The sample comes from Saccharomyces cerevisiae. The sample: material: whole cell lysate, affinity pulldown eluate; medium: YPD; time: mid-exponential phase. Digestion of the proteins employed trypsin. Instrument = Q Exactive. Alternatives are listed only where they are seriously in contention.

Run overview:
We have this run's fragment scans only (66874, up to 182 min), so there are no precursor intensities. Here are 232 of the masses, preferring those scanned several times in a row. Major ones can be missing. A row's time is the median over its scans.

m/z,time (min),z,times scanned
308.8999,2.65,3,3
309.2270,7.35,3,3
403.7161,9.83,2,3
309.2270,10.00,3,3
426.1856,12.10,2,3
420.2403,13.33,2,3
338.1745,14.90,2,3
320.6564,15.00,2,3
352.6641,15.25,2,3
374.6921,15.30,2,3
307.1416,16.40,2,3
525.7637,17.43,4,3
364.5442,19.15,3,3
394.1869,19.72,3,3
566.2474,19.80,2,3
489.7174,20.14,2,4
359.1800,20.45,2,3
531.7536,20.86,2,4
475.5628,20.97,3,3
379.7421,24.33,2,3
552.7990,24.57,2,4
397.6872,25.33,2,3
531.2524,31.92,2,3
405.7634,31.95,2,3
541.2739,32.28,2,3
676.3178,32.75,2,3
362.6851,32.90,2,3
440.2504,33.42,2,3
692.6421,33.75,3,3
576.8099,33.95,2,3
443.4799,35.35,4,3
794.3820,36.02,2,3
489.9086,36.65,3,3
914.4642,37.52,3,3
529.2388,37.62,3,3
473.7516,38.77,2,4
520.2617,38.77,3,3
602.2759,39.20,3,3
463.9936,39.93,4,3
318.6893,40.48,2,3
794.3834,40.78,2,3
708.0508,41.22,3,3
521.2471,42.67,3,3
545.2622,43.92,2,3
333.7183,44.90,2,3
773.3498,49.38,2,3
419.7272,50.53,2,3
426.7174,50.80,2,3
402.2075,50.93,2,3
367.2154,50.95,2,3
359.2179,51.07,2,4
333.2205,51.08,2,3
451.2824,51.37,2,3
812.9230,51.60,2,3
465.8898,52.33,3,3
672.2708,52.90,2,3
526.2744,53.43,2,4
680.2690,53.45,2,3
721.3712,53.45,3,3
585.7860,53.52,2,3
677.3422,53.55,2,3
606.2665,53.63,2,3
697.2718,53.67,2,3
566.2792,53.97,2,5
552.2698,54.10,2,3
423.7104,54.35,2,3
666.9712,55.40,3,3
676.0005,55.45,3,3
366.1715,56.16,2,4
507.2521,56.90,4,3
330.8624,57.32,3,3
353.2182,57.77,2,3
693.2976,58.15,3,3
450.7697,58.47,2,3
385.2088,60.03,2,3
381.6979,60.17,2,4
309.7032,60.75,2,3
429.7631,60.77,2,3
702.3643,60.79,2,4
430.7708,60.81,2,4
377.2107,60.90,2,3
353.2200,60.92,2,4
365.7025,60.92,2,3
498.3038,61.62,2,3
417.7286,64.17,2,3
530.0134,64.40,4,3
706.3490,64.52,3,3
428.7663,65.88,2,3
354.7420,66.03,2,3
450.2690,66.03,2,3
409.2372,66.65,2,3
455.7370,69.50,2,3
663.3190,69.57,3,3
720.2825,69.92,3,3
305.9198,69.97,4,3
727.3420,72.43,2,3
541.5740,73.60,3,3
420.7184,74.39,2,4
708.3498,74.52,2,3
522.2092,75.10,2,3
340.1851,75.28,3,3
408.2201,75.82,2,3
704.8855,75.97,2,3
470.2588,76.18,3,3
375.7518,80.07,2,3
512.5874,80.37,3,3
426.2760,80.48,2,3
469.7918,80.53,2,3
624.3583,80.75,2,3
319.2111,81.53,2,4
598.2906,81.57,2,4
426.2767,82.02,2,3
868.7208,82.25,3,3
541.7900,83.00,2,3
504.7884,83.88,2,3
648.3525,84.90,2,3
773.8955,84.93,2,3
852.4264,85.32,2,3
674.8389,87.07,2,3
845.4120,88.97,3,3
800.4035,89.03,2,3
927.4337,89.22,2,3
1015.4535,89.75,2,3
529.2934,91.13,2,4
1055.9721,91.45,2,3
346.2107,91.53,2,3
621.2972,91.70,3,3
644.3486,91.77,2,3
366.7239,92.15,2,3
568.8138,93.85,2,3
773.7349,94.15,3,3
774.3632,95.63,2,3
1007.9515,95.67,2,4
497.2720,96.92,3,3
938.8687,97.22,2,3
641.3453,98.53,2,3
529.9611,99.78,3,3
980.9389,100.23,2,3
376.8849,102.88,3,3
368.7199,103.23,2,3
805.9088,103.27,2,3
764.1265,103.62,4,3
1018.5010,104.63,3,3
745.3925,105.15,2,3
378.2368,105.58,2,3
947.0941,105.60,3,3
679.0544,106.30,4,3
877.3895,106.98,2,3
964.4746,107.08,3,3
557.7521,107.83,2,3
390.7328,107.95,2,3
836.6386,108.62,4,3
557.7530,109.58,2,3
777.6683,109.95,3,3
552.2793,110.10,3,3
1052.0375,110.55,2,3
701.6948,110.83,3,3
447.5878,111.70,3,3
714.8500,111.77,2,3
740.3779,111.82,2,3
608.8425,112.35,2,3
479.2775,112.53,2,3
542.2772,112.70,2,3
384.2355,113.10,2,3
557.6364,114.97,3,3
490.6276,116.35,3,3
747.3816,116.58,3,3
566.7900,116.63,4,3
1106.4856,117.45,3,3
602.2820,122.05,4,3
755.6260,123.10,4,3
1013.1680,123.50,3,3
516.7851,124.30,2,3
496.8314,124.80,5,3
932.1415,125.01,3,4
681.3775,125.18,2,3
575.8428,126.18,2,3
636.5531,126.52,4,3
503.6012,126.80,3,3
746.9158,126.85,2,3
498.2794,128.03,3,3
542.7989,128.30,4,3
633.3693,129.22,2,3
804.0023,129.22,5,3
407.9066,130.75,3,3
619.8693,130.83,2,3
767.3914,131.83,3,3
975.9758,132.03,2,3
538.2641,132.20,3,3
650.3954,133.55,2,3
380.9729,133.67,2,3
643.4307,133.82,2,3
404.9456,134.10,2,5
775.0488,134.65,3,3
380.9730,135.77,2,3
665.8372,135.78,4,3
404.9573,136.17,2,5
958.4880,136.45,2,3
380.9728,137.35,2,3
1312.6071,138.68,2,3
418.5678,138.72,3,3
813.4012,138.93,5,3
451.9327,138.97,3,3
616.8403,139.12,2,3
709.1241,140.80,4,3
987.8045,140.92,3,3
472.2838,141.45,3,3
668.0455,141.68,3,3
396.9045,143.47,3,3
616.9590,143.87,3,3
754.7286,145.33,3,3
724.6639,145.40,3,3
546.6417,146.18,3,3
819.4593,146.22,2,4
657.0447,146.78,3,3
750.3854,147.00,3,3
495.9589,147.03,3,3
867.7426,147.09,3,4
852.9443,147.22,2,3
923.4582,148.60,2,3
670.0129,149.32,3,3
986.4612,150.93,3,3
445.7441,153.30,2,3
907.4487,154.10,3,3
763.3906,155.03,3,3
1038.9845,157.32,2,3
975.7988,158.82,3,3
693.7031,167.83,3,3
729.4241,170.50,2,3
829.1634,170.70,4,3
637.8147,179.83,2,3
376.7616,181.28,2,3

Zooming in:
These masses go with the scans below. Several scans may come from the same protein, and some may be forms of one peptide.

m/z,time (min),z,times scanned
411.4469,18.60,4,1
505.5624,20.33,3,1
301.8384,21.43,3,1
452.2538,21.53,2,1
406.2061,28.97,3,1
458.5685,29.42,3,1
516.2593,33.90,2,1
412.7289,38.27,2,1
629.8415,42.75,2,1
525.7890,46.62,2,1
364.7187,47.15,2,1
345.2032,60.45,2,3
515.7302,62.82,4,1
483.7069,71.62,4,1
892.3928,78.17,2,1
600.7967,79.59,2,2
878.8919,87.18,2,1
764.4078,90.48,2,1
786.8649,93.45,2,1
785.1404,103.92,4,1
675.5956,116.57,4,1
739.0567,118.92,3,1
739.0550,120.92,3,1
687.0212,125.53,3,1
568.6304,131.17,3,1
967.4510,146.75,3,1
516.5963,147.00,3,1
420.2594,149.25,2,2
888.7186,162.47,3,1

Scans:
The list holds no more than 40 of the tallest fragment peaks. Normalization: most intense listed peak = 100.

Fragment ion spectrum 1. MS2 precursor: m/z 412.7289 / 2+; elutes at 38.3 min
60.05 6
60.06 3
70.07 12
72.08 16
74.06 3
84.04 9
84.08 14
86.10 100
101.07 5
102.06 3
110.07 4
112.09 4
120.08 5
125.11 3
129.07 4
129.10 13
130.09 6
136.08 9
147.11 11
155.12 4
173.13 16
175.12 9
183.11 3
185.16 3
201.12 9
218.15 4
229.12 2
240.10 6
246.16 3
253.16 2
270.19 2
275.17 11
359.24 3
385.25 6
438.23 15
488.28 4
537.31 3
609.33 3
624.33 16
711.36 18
Match: LSSVYGAK, 99%
Source protein: Cytoplasmic 60S subunit biogenesis factor REH1 (REH1, Q06709)
Assignments: Imm-L/I (86.10), y7 (711.36), y6 (624.33), a2 (173.13), Imm-V (72.08), y4 (438.23), Imm-K-NH3 (84.08), y1-H2O (129.10), y3 (275.17), y1 (147.11), b2 (201.12), Imm-Y (136.08), y1-NH3 (130.09), Imm-S (60.05), internal GA-CO (101.07), internal GA (129.07), y2 (218.15), y5 (537.31), b2-H2O (183.11)

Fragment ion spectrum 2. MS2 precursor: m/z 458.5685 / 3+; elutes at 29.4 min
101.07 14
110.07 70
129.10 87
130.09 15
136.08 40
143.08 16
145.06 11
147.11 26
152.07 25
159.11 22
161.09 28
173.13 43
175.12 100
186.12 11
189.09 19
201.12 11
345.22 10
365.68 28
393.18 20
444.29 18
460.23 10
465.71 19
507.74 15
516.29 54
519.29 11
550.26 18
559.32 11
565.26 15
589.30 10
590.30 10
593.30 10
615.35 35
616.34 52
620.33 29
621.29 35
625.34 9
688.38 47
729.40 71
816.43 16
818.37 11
Match: YRTEAHGDVVAR, 99%
Source protein: RNA cytidine acetyltransferase (KRE33, P53914)
Assignments: y1 (175.12), Imm-H (110.07), y6 (616.34), Imm-Y (136.08), b5 (621.29), b8++ (465.71), y4 (444.29), b4 (550.26), y5 (559.32), a5 (593.30), y3 (345.22)

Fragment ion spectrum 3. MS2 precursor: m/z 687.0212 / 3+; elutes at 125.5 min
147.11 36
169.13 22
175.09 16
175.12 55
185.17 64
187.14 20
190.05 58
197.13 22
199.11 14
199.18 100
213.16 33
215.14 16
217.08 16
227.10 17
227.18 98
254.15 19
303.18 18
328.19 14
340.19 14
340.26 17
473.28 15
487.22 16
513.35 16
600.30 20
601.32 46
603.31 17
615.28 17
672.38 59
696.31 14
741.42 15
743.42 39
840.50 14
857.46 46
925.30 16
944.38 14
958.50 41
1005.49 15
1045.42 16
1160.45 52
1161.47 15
Match: LIILDEADAM(ox)TNAAQNALR, 90%
Source protein: Replication factor C subunit 3 (RFC3, P38629)
Assignments: a2 (199.18), b2 (227.18), y6 (672.38), y1 (175.12), y8 (857.46), y7 (743.42), b3 (340.26), y4 (473.28)

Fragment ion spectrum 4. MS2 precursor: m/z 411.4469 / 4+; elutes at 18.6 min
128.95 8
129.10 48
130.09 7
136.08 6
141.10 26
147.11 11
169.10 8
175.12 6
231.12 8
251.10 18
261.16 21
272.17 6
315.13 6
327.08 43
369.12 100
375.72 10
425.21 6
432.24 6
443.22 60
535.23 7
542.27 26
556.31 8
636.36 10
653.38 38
Match: KAQDLSDDEKHDNK, 90%
Source protein: RNA cytidine acetyltransferase (KRE33, P53914)
Assignments: b4 (443.22), y1-H2O (129.10), y2 (261.16), y1 (147.11), b5 (556.31), y1-NH3 (130.09), y9-H2O++ (535.23), b4-H2O (425.21), internal AQD (315.13)

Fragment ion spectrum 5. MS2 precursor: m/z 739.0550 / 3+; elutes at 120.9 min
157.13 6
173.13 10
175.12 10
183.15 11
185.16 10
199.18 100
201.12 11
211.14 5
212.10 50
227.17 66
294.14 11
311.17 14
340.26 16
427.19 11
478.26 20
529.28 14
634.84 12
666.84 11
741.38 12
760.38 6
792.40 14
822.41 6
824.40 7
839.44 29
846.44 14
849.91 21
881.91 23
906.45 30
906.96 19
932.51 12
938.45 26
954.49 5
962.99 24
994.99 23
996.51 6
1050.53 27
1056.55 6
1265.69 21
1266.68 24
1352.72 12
Against scan 3, the neutral mass is about 156.10 Da heavier. Shared peaks include that scan's b2, b3 and y1.
Match: LIILDEADAM(ox)TNAAQNALRR, 90%
Source protein: Replication factor C subunit 3 (RFC3, P38629)
Assignments: a2 (199.18), b2 (227.17), y17-CH4SO++ (906.45), y17++ (938.45), y18-CH4SO++ (962.99), y16++ (881.91), y18++ (994.99), y16-CH4SO++ (849.91), b3 (340.26), y15-CH4SO++ (792.40), y12-CH4SO++ (634.84), y12++ (666.84), y1 (175.12), y15++ (824.40)

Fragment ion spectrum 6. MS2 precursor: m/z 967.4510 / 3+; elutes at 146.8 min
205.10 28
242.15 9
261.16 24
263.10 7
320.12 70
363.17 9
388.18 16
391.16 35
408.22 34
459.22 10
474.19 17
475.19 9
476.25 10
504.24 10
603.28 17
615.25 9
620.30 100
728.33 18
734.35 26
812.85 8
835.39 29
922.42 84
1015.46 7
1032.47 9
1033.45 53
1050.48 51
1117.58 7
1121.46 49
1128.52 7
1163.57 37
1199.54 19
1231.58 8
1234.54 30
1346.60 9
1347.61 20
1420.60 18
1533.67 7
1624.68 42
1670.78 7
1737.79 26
Match: GFDALGYQEHIDYDIIQSTNPDFNK, 99%
Source protein: RNA cytidine acetyltransferase (KRE33, P53914)
Assignments: y5 (620.30), y8 (922.42), b3 (320.12), y9-NH3 (1033.45), y9 (1050.48), b14 (1624.68), y10 (1163.57), b4 (391.16), y3 (408.22), y7 (835.39), b2 (205.10), b15 (1737.79), y6 (734.35), y2 (261.16), y5-NH3 (603.28), a5 (476.25), b5 (504.24), y9-H2O (1032.47), a4 (363.17), internal IQ (242.15), b12 (1346.60), b11 (1231.58), b14++ (812.85), internal FD (263.10)

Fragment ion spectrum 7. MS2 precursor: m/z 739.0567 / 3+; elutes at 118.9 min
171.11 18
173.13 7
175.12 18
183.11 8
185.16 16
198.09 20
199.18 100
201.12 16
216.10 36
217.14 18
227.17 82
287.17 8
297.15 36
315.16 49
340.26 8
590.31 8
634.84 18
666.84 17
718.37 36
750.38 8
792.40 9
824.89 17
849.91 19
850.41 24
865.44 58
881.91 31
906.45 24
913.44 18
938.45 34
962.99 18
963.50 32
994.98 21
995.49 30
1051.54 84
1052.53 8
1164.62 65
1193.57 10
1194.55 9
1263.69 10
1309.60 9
Same precursor as scan 5, but 2 min earlier. The peaks in common include that scan's b2, b3, y1, y12++, y16++, y17++ and y18++.
Match: LIILDEADAM(ox)TNAAQNALRR, 90%
Source protein: Replication factor C subunit 3 (RFC3, P38629)
Assignments: a2 (199.18), y19++ (1051.54), b2 (227.17), y17++ (938.45), y18-CH4SO++ 13C (963.50), y16++ (881.91), y18++ 13C (995.49), y16-CH4SO++ 13C (850.41), y17-CH4SO++ (906.45), y18++ (994.98), y16-CH4SO++ (849.91), y18-CH4SO++ (962.99), y1 (175.12), y12-CH4SO++ (634.84), y12++ (666.84), b3 (340.26)

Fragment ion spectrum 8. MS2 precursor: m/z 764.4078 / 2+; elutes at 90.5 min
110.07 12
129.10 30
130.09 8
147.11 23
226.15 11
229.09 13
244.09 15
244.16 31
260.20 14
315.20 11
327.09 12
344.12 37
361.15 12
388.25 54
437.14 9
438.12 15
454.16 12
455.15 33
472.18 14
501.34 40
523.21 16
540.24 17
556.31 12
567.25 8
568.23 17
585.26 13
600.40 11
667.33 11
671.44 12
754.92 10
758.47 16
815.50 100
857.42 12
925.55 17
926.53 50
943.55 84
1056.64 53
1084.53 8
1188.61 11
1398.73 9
Match: GGNDQIQGSAVIGAIK, 99%
Source protein: Replication factor C subunit 3 (RFC3, P38629)
Assignments: y9 (815.50), y10 (943.55), y4 (388.25), y11 (1056.64), y10-NH3 (926.53), y5 (501.34), b4 (344.12), b5-NH3 (455.15), y1-H2O (129.10), y1 (147.11), y10-H2O (925.55), b6-NH3 (568.23), y8 (758.47), internal DQ (244.09), b5 (472.18), y2 (260.20), b3 (229.09), b6 (585.26), b4-NH3 (327.09), b5-H2O (454.16), y7 (671.44), y6 (600.40), y1-NH3 (130.09), b6-H2O (567.25)

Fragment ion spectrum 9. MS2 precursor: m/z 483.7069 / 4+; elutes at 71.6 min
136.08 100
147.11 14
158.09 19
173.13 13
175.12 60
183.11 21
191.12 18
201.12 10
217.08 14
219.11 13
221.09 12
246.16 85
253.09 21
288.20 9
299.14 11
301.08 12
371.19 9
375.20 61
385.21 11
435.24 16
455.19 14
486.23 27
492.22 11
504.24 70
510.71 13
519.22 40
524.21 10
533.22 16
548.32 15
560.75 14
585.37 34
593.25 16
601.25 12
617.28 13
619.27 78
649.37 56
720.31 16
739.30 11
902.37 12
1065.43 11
Match: HDDKDYYGAFTDEEAR, 99%
Source protein: Thiamine transporter (THI7, Q05998) (or a close relative)
Assignments: Imm-Y (136.08), y2 (246.16), y5 (619.27), y4 (504.24), y3 (375.20), y1 (175.12), y4-H2O (486.23), b2 (253.09), y1-NH3 (158.09), internal AF-CO (191.12), y6 (720.31), b9++ (533.22), internal TD (217.08), internal AF (219.11), y5-H2O (601.25), internal YG (221.09), b9 (1065.43), b9-H2O++ (524.21)

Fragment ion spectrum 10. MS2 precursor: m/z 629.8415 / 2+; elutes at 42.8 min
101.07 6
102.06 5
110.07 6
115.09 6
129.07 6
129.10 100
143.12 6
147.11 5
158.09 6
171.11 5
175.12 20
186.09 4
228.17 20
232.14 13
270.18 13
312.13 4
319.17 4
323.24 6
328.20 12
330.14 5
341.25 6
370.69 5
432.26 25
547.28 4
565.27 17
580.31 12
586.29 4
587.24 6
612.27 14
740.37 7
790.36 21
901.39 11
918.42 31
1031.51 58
Match: VKLQQDDIGSR, 99%
Source protein: Nucleolar protein 56 (NOP56, Q12460)
Assignments: y9 (1031.51), y8 (918.42), y4 (432.26), y7 (790.36), y1 (175.12), b2 (228.17), y10++ (580.31), y8-NH3 (901.39), internal IG-CO (143.12), Imm-Q (101.07), y1-NH3 (158.09), b3-H2O (323.24), b3 (341.25), internal IG (171.11), y5 (547.28), y3 (319.17)

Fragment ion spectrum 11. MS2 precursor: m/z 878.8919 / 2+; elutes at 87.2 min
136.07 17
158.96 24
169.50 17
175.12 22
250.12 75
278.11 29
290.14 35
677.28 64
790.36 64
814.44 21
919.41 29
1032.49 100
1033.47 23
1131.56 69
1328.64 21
Match: NYSNM(ox)VLELNASDDR, 99%
Source protein: Replication factor C subunit 3 (RFC3, P38629)
Assignments: y9 (1032.49), a2 (250.12), y10 (1131.56), y6 (677.28), y7 (790.36), y2 (290.14), y8 (919.41), b2 (278.11), y1 (175.12), y12-CH4SO (1328.64), Imm-Y (136.07)

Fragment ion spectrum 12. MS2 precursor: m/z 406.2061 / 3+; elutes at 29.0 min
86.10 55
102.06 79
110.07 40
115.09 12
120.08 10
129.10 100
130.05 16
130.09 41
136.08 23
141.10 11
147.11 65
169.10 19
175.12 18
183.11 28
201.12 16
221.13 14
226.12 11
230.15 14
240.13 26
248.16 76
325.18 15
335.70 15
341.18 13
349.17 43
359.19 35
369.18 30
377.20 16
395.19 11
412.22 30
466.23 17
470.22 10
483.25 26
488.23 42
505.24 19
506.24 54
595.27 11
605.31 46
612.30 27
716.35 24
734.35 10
Match: DKPAAEVEETK, 99%
Source protein: Nucleolar protein 56 (NOP56, Q12460)
Assignments: y1-H2O (129.10), Imm-E (102.06), y2 (248.16), y1 (147.11), y4 (506.24), y5 (605.31), y4-H2O (488.23), y1-NH3 (130.09), y3-H2O (359.19), b4 (412.22), internal PAAE (369.18), b6 (612.30), b5 (483.25), internal PAA (240.13), y6-H2O (716.35), internal PA (169.10), b5-NH3 (466.23), y3 (377.20), y2-H2O (230.15), b3 (341.18), internal PA-CO (141.10), b4-NH3 (395.19), b2-H2O (226.12), b6-NH3 (595.27), y6 (734.35)

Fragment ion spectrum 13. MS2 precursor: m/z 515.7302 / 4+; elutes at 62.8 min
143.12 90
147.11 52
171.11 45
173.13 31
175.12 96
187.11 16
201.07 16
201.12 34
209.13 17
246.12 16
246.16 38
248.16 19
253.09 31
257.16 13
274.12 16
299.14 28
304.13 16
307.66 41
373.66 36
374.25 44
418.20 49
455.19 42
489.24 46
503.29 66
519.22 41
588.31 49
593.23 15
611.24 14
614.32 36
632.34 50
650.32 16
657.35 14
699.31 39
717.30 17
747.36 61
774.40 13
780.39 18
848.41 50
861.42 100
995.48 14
Compared with scan 9, the neutral mass is about 128.09 Da heavier. The peaks in common include that scan's b2. Shifted by that mass: that scan's y2 to 374.25 (y3 here), y3 to 503.29 (y4 here), y4 to 632.34 (y5 here), y5 to 747.36 (y6 here), y6 to 848.41 (y7 here).
Match: HDDKDYYGAFTDEEARK, 99%
Source protein: Thiamine transporter (THI7, Q05998) (or a close relative)
Assignments: y4 (503.29), y6 (747.36), y1 (147.11), y5 (632.34), y7 (848.41), y8-H2O++ (489.24), y3 (374.25), internal YYGA (455.19), y5-H2O++ (307.66), y5-H2O (614.32), b2 (253.09), b5-H2O (593.23), y8 (995.48), b5 (611.24)

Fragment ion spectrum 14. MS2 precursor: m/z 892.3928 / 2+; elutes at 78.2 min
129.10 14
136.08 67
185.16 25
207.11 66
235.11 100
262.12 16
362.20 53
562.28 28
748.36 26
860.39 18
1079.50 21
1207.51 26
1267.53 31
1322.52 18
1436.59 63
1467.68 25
Match: YAINDNSEEWAESQK, 90%
Source protein: RNA cytidine acetyltransferase (KRE33, P53914)
Assignments: b2 (235.11), Imm-Y (136.08), a2 (207.11), y12 (1436.59), y3 (362.20), y5 (562.28), y6 (748.36), y10 (1207.51), y1-H2O (129.10)

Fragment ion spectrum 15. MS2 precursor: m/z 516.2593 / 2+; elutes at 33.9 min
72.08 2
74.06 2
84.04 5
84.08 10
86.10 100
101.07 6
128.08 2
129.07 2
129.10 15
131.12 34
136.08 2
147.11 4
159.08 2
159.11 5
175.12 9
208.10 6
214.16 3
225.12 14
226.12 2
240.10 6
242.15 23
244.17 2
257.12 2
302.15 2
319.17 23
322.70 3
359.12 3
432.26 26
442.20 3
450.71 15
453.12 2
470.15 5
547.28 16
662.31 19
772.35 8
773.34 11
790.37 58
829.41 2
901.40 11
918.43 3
Compared with scan 10, this peptide measures about 227.16 Da lighter. Shared peaks include that scan's y1, y3, y4, y5, y7 and y8.
Match: LQQDDIGSR, 99%
Source protein: Nucleolar protein 56 (NOP56, Q12460)
Assignments: Imm-L/I (86.10), y7 (790.37), y4 (432.26), b2 (242.15), y3 (319.17), y6 (662.31), y5 (547.28), y8-H2O++ (450.71), b2-NH3 (225.12), y7-NH3 (773.34), y8-NH3 (901.40), y1 (175.12), y7-H2O (772.35), Imm-Q (101.07), Imm-Q-NH3 (84.04), y8 (918.43), a2 (214.16), internal QDD (359.12), y3-NH3 (302.15), internal QQ (257.12)

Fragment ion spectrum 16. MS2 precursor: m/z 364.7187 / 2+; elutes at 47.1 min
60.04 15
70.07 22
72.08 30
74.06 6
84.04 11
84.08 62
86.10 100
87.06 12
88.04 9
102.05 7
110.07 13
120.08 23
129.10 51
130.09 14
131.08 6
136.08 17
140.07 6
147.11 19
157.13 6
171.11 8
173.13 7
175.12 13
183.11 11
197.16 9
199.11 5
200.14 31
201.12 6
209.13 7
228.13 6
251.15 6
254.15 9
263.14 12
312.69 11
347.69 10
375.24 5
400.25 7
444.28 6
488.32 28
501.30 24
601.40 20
Match: NLGPSIK, 95%
Source protein: Nucleolar protein 56 (NOP56, Q12460)
Assignments: Imm-L/I (86.10), Imm-K-NH3 (84.08), y1-H2O (129.10), a2 (200.14), y5 (501.30), Imm-P (70.07), y1 (147.11), Imm-S (60.04), y1-NH3 (130.09), a1 (87.06), b2 (228.13), y4 (444.28)

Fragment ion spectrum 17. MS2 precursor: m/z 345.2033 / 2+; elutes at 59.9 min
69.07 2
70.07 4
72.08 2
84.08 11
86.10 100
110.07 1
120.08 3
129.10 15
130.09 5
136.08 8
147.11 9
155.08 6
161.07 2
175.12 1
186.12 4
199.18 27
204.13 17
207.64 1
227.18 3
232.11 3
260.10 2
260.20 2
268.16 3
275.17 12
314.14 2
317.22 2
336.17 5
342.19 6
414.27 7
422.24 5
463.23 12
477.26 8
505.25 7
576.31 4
Match: GPIFGAK, 60%
Source protein: Putative uncharacterized protein YDR417C (YDR417C, P87267) (or a close relative), if the peptide is right
Assignments: Imm-L/I (86.10), y1-H2O (129.10), y3 (275.17), Imm-K-NH3 (84.08), y1 (147.11), b2 (155.08), y4 (422.24), y1-NH3 (130.09), Imm-P (70.07), Imm-F (120.08), b3 (268.16)

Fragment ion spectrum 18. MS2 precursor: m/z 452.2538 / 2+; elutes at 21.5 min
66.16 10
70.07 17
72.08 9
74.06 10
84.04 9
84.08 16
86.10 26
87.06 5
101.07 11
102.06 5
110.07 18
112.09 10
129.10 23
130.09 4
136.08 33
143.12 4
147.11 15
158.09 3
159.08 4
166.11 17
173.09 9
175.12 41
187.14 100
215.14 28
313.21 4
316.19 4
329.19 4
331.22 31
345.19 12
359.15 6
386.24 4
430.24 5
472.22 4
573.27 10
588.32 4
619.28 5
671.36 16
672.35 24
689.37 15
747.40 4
Match: TITAADRR, 98%
Source protein: Cytoplasmic 60S subunit biogenesis factor REH1 (REH1, Q06709)
Assignments: a2 (187.14), y1 (175.12), y2 (331.22), b2 (215.14), Imm-L/I (86.10), y6-NH3 (672.35), y6-H2O (671.36), y6 (689.37), y6++ (345.19), Imm-R-NH3 (112.09), a1 (74.06), internal TA (173.09), internal TAAD (359.15), y5 (588.32), b3 (316.19), y2-H2O (313.21), y1-NH3 (158.09)

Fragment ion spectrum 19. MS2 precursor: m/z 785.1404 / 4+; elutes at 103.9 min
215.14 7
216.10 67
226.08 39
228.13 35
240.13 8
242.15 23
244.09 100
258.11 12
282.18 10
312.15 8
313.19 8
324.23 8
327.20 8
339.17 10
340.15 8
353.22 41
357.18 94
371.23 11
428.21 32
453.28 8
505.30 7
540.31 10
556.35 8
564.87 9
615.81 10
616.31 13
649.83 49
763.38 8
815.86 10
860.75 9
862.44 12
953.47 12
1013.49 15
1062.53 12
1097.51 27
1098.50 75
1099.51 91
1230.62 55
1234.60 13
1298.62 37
Match: NELAIQEAM(ox)ELYNKDKPAAEVEETKEK via the M+1 peak, 90%
Source protein: Nucleolar protein 56 (NOP56, Q12460)
Assignments: b2 (244.09), b3 (357.18), a2 (216.10), y11 (1230.62), b2-H2O (226.08), y22++ (1298.62), b4 (428.21), internal IQ (242.15), y21++ (1234.60), y11++ 13C (616.31), y7 (862.44), internal QE (258.11), y9 (1062.53), b3-H2O (339.17), y11++ (615.81), y6 (763.38), internal PAA (240.13), internal AIQ (313.19), b3-NH3 (340.15), y4 (505.30)

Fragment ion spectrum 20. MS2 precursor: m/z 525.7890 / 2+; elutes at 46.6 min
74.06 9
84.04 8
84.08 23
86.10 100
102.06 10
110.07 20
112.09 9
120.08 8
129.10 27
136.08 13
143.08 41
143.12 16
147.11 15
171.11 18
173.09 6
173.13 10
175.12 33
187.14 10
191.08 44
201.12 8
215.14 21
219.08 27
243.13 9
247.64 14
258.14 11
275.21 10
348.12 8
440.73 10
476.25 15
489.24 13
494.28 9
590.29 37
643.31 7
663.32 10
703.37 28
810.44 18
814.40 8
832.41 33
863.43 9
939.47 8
Match: VASLADYRR, 99%
Source protein: Nucleolar protein 56 (NOP56, Q12460)
Assignments: Imm-L/I (86.10), y1 (175.12), b2 (171.11), a2 (143.12), y8++ (476.25), Imm-Y (136.08), b3 (258.14), y5-NH3 (663.32), y7++ (440.73), y7-NH3 (863.43), y3 (494.28), Imm-R-NH3 (112.09)
Probably co-isolated: SMELTANER (2+, m/z 525.75): b2 (219.08), b3 (348.12), y4 (489.24), y5 (590.29), y6 (703.37), y7 (832.41)

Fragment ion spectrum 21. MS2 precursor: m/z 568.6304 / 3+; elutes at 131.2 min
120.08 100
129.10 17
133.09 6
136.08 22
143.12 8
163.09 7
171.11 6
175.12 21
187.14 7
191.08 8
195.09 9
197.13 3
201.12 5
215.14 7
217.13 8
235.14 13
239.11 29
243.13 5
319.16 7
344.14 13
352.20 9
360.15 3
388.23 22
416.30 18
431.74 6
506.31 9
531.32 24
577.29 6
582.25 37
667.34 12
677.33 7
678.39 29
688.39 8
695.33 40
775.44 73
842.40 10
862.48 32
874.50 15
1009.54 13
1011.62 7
Match: THLDDIFSPFDLKR, 99%
Source protein: RNA cytidine acetyltransferase (KRE33, P53914)
Assignments: Imm-F (120.08), y6 (775.44), b6 (695.33), b5 (582.25), y7 (862.48), y5 (678.39), b2 (239.11), y4 (531.32), y6++ (388.23), y1 (175.12), y3 (416.30), internal LDD (344.14), y8 (1009.54), a6 (667.34), b7 (842.40), b3 (352.20), b6-H2O (677.33), y7++ (431.74), internal PFD (360.15)

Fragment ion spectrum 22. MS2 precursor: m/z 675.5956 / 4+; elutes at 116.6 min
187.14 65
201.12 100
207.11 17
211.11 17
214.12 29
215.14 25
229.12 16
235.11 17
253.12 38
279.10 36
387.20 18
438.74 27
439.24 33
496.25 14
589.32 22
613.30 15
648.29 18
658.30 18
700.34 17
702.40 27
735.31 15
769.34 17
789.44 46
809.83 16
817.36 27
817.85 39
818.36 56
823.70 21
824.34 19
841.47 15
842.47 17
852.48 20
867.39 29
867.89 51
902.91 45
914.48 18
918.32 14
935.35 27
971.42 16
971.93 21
Match: TIIKDLDDPDAEKNDNLSLEEALK, 60%
Source protein: Sister chromatid cohesion protein PDS5 (PDS5, Q04264), if the peptide is right
Assignments: a2 (187.14), y7 (789.44), y6 (702.40), b2 (215.14), y5 (589.32), b8 (914.48)

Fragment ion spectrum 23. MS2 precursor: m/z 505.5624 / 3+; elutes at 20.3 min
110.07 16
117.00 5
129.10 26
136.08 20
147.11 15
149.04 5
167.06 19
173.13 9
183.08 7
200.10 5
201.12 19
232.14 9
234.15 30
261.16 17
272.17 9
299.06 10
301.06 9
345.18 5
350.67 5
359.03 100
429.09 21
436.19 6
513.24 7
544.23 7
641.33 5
Match: AQDLSDDEKHDNK, 99%
Source protein: RNA cytidine acetyltransferase (KRE33, P53914)
Assignments: y1-H2O (129.10), y2 (261.16), Imm-H (110.07), y1 (147.11), y9++ (544.23), y4 (513.24), b2-NH3 (183.08), b2 (200.10), y5 (641.33)

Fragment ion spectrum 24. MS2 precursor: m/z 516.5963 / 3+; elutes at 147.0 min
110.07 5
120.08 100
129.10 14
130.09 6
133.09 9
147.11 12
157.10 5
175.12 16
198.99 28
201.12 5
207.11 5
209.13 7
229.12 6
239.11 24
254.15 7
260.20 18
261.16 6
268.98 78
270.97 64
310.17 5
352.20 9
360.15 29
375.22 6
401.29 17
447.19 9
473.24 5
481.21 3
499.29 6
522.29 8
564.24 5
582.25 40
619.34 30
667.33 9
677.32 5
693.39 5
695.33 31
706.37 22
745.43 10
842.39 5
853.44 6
Compared with scan 21, the neutral mass is about 156.10 Da lighter. Recurring here: scan 21's b2, b3, b5, b6 and b7. Shifted by that mass, divided by the ion's charge: scan 21's y3 to 260.20 (y2 here), y4 to 375.22 (y3 here), y5 to 522.29 (y4 here), y6 to 619.34 (y5 here), y6++ to 310.17 (y5++ here).
Match: THLDDIFSPFDLK, 99%
Source protein: RNA cytidine acetyltransferase (KRE33, P53914)
Assignments: Imm-F (120.08), b5 (582.25), b6 (695.33), y5 (619.34), internal PFD (360.15), b2 (239.11), y6 (706.37), y2 (260.20), y1-H2O (129.10), y1 (147.11), b3 (352.20), a6 (667.33), internal SPFD (447.19), y4 (522.29), y7 (853.44), y1-NH3 (130.09), y3 (375.22), internal IF (261.16), internal LD (229.12), y5++ (310.17), internal LD-CO (201.12), b5-H2O (564.24), Imm-H (110.07), b6-H2O (677.32), b7 (842.39), internal PFDL (473.24), internal HLDD (481.21)

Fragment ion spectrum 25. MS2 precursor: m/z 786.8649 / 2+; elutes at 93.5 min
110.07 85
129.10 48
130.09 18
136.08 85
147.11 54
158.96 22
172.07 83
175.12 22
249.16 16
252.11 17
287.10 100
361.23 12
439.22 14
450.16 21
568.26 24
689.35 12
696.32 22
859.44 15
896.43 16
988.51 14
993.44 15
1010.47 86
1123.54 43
Match: NGDYINSLQEYEK, 99%
Source protein: Auxilin-like clathrin uncoating factor SWA2 (SWA2, Q06677)
Assignments: b3 (287.10), y8 (1010.47), Imm-Y (136.08), b2 (172.07), y1 (147.11), y1-H2O (129.10), y9 (1123.54), y4 (568.26), y5 (696.32), b4 (450.16), y1-NH3 (130.09), y7 (896.43), y8-NH3 (993.44), y3 (439.22)

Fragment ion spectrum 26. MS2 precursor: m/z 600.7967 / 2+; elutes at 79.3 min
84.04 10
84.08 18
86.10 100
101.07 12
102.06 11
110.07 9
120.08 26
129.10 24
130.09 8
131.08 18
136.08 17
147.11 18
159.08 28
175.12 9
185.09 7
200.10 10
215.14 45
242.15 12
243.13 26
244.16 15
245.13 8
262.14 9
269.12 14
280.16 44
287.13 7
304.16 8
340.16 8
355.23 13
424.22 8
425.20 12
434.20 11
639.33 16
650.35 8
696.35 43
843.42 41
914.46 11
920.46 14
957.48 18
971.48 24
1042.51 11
Match: not identified

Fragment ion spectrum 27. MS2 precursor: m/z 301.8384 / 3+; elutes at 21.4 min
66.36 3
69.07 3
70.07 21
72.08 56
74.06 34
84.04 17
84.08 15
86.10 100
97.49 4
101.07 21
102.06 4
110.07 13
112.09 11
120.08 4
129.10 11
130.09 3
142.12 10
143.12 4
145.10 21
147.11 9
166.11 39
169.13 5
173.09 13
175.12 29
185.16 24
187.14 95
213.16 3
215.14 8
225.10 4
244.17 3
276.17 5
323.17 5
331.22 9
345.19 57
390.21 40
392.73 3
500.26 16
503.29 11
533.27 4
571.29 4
Same neutral mass as scan 18, in a different charge state and at about the same time. Shared peaks include that scan's b2, y1, y2 and y6++.
Match: TITAADRR, 75%
Source protein: Cytoplasmic 60S subunit biogenesis factor REH1 (REH1, Q06709), if the peptide is right
Assignments: Imm-L/I (86.10), a2 (187.14), y6++ (345.19), y2++ (166.11), a1 (74.06), y1 (175.12), internal TA-CO (145.10), y4-NH3 (500.26), internal TA (173.09), Imm-R-NH3 (112.09), y2 (331.22), b2 (215.14), y5-NH3 (571.29), y7-H2O++ (392.73)

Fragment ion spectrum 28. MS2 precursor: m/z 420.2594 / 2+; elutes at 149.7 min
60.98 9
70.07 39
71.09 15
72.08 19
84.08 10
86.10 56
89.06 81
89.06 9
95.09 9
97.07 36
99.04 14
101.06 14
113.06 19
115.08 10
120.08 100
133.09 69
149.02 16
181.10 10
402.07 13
Match: no reliable match

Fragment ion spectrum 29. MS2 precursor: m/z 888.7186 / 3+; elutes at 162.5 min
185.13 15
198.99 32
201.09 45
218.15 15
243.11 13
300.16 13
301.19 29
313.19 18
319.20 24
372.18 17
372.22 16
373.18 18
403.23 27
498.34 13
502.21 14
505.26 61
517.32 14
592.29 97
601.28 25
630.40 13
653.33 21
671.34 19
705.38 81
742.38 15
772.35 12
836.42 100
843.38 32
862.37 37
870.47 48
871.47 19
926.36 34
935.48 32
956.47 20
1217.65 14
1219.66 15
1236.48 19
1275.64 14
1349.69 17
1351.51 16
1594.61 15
Match: not identified

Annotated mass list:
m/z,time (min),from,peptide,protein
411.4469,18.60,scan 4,KAQDLSDDEKHDNK,KRE33
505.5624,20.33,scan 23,AQDLSDDEKHDNK,KRE33
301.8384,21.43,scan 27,TITAADRR (uncertain),"REH1, if the peptide is right"
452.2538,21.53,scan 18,TITAADRR,REH1
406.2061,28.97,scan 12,DKPAAEVEETK,NOP56
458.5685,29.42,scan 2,YRTEAHGDVVAR,KRE33
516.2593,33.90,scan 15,LQQDDIGSR,NOP56
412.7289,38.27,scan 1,LSSVYGAK,REH1
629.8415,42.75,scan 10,VKLQQDDIGSR,NOP56
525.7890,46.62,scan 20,VASLADYRR,NOP56
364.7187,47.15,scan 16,NLGPSIK,NOP56
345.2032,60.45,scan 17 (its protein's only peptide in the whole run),GPIFGAK (uncertain),"YDR417C (or a close relative), if the peptide is right (rests on one peptide)"
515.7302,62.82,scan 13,HDDKDYYGAFTDEEARK,THI7 (or a close relative)
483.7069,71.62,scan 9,HDDKDYYGAFTDEEAR,THI7 (or a close relative)
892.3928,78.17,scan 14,YAINDNSEEWAESQK,KRE33
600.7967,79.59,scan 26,unassigned,-
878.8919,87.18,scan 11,NYSNM(ox)VLELNASDDR,RFC3
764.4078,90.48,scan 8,GGNDQIQGSAVIGAIK,RFC3
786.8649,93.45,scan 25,NGDYINSLQEYEK,SWA2
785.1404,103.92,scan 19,NELAIQEAM(ox)ELYNKDKPAAEVEETKEK via the M+1 peak,NOP56
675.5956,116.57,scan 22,TIIKDLDDPDAEKNDNLSLEEALK (uncertain),"PDS5, if the peptide is right"
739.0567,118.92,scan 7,LIILDEADAM(ox)TNAAQNALRR,RFC3
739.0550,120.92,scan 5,LIILDEADAM(ox)TNAAQNALRR,RFC3
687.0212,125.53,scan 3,LIILDEADAM(ox)TNAAQNALR,RFC3
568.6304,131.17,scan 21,THLDDIFSPFDLKR,KRE33
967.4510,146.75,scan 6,GFDALGYQEHIDYDIIQSTNPDFNK,KRE33
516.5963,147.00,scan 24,THLDDIFSPFDLK,KRE33
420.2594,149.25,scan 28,unassigned,-
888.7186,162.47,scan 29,unassigned,-

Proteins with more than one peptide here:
- Scans 1 and 18: 2 peptides of Cytoplasmic 60S subunit biogenesis factor REH1 (REH1, Q06709). These scans cover residues 302-309 and 377-384 of its 432 residues. Scan 27 may belong here too.
- Scans 2, 4, 6, 14, 21, 23 and 24: 7 peptides of RNA cytidine acetyltransferase (KRE33, P53914). These scans cover residues 172-183, 328-352, 810-823, 828-841 and 995-1009 of its 1056 residues.
- Scans 3, 5, 7, 8 and 11: 4 peptides of Replication factor C subunit 3 (RFC3, P38629). These scans cover residues 74-88, 113-132 and 313-328 of its 340 residues.
- Scans 9 and 13: 2 peptides of Thiamine transporter (THI7, Q05998). These scans cover residues 510-526 of its 598 residues. Each could also come from a close relative.
- Scans 10, 12, 15, 16, 19 and 20: 6 peptides of Nucleolar protein 56 (NOP56, Q12460). These scans cover residues 20-30, 104-110, 278-286 and 424-450 of its 504 residues.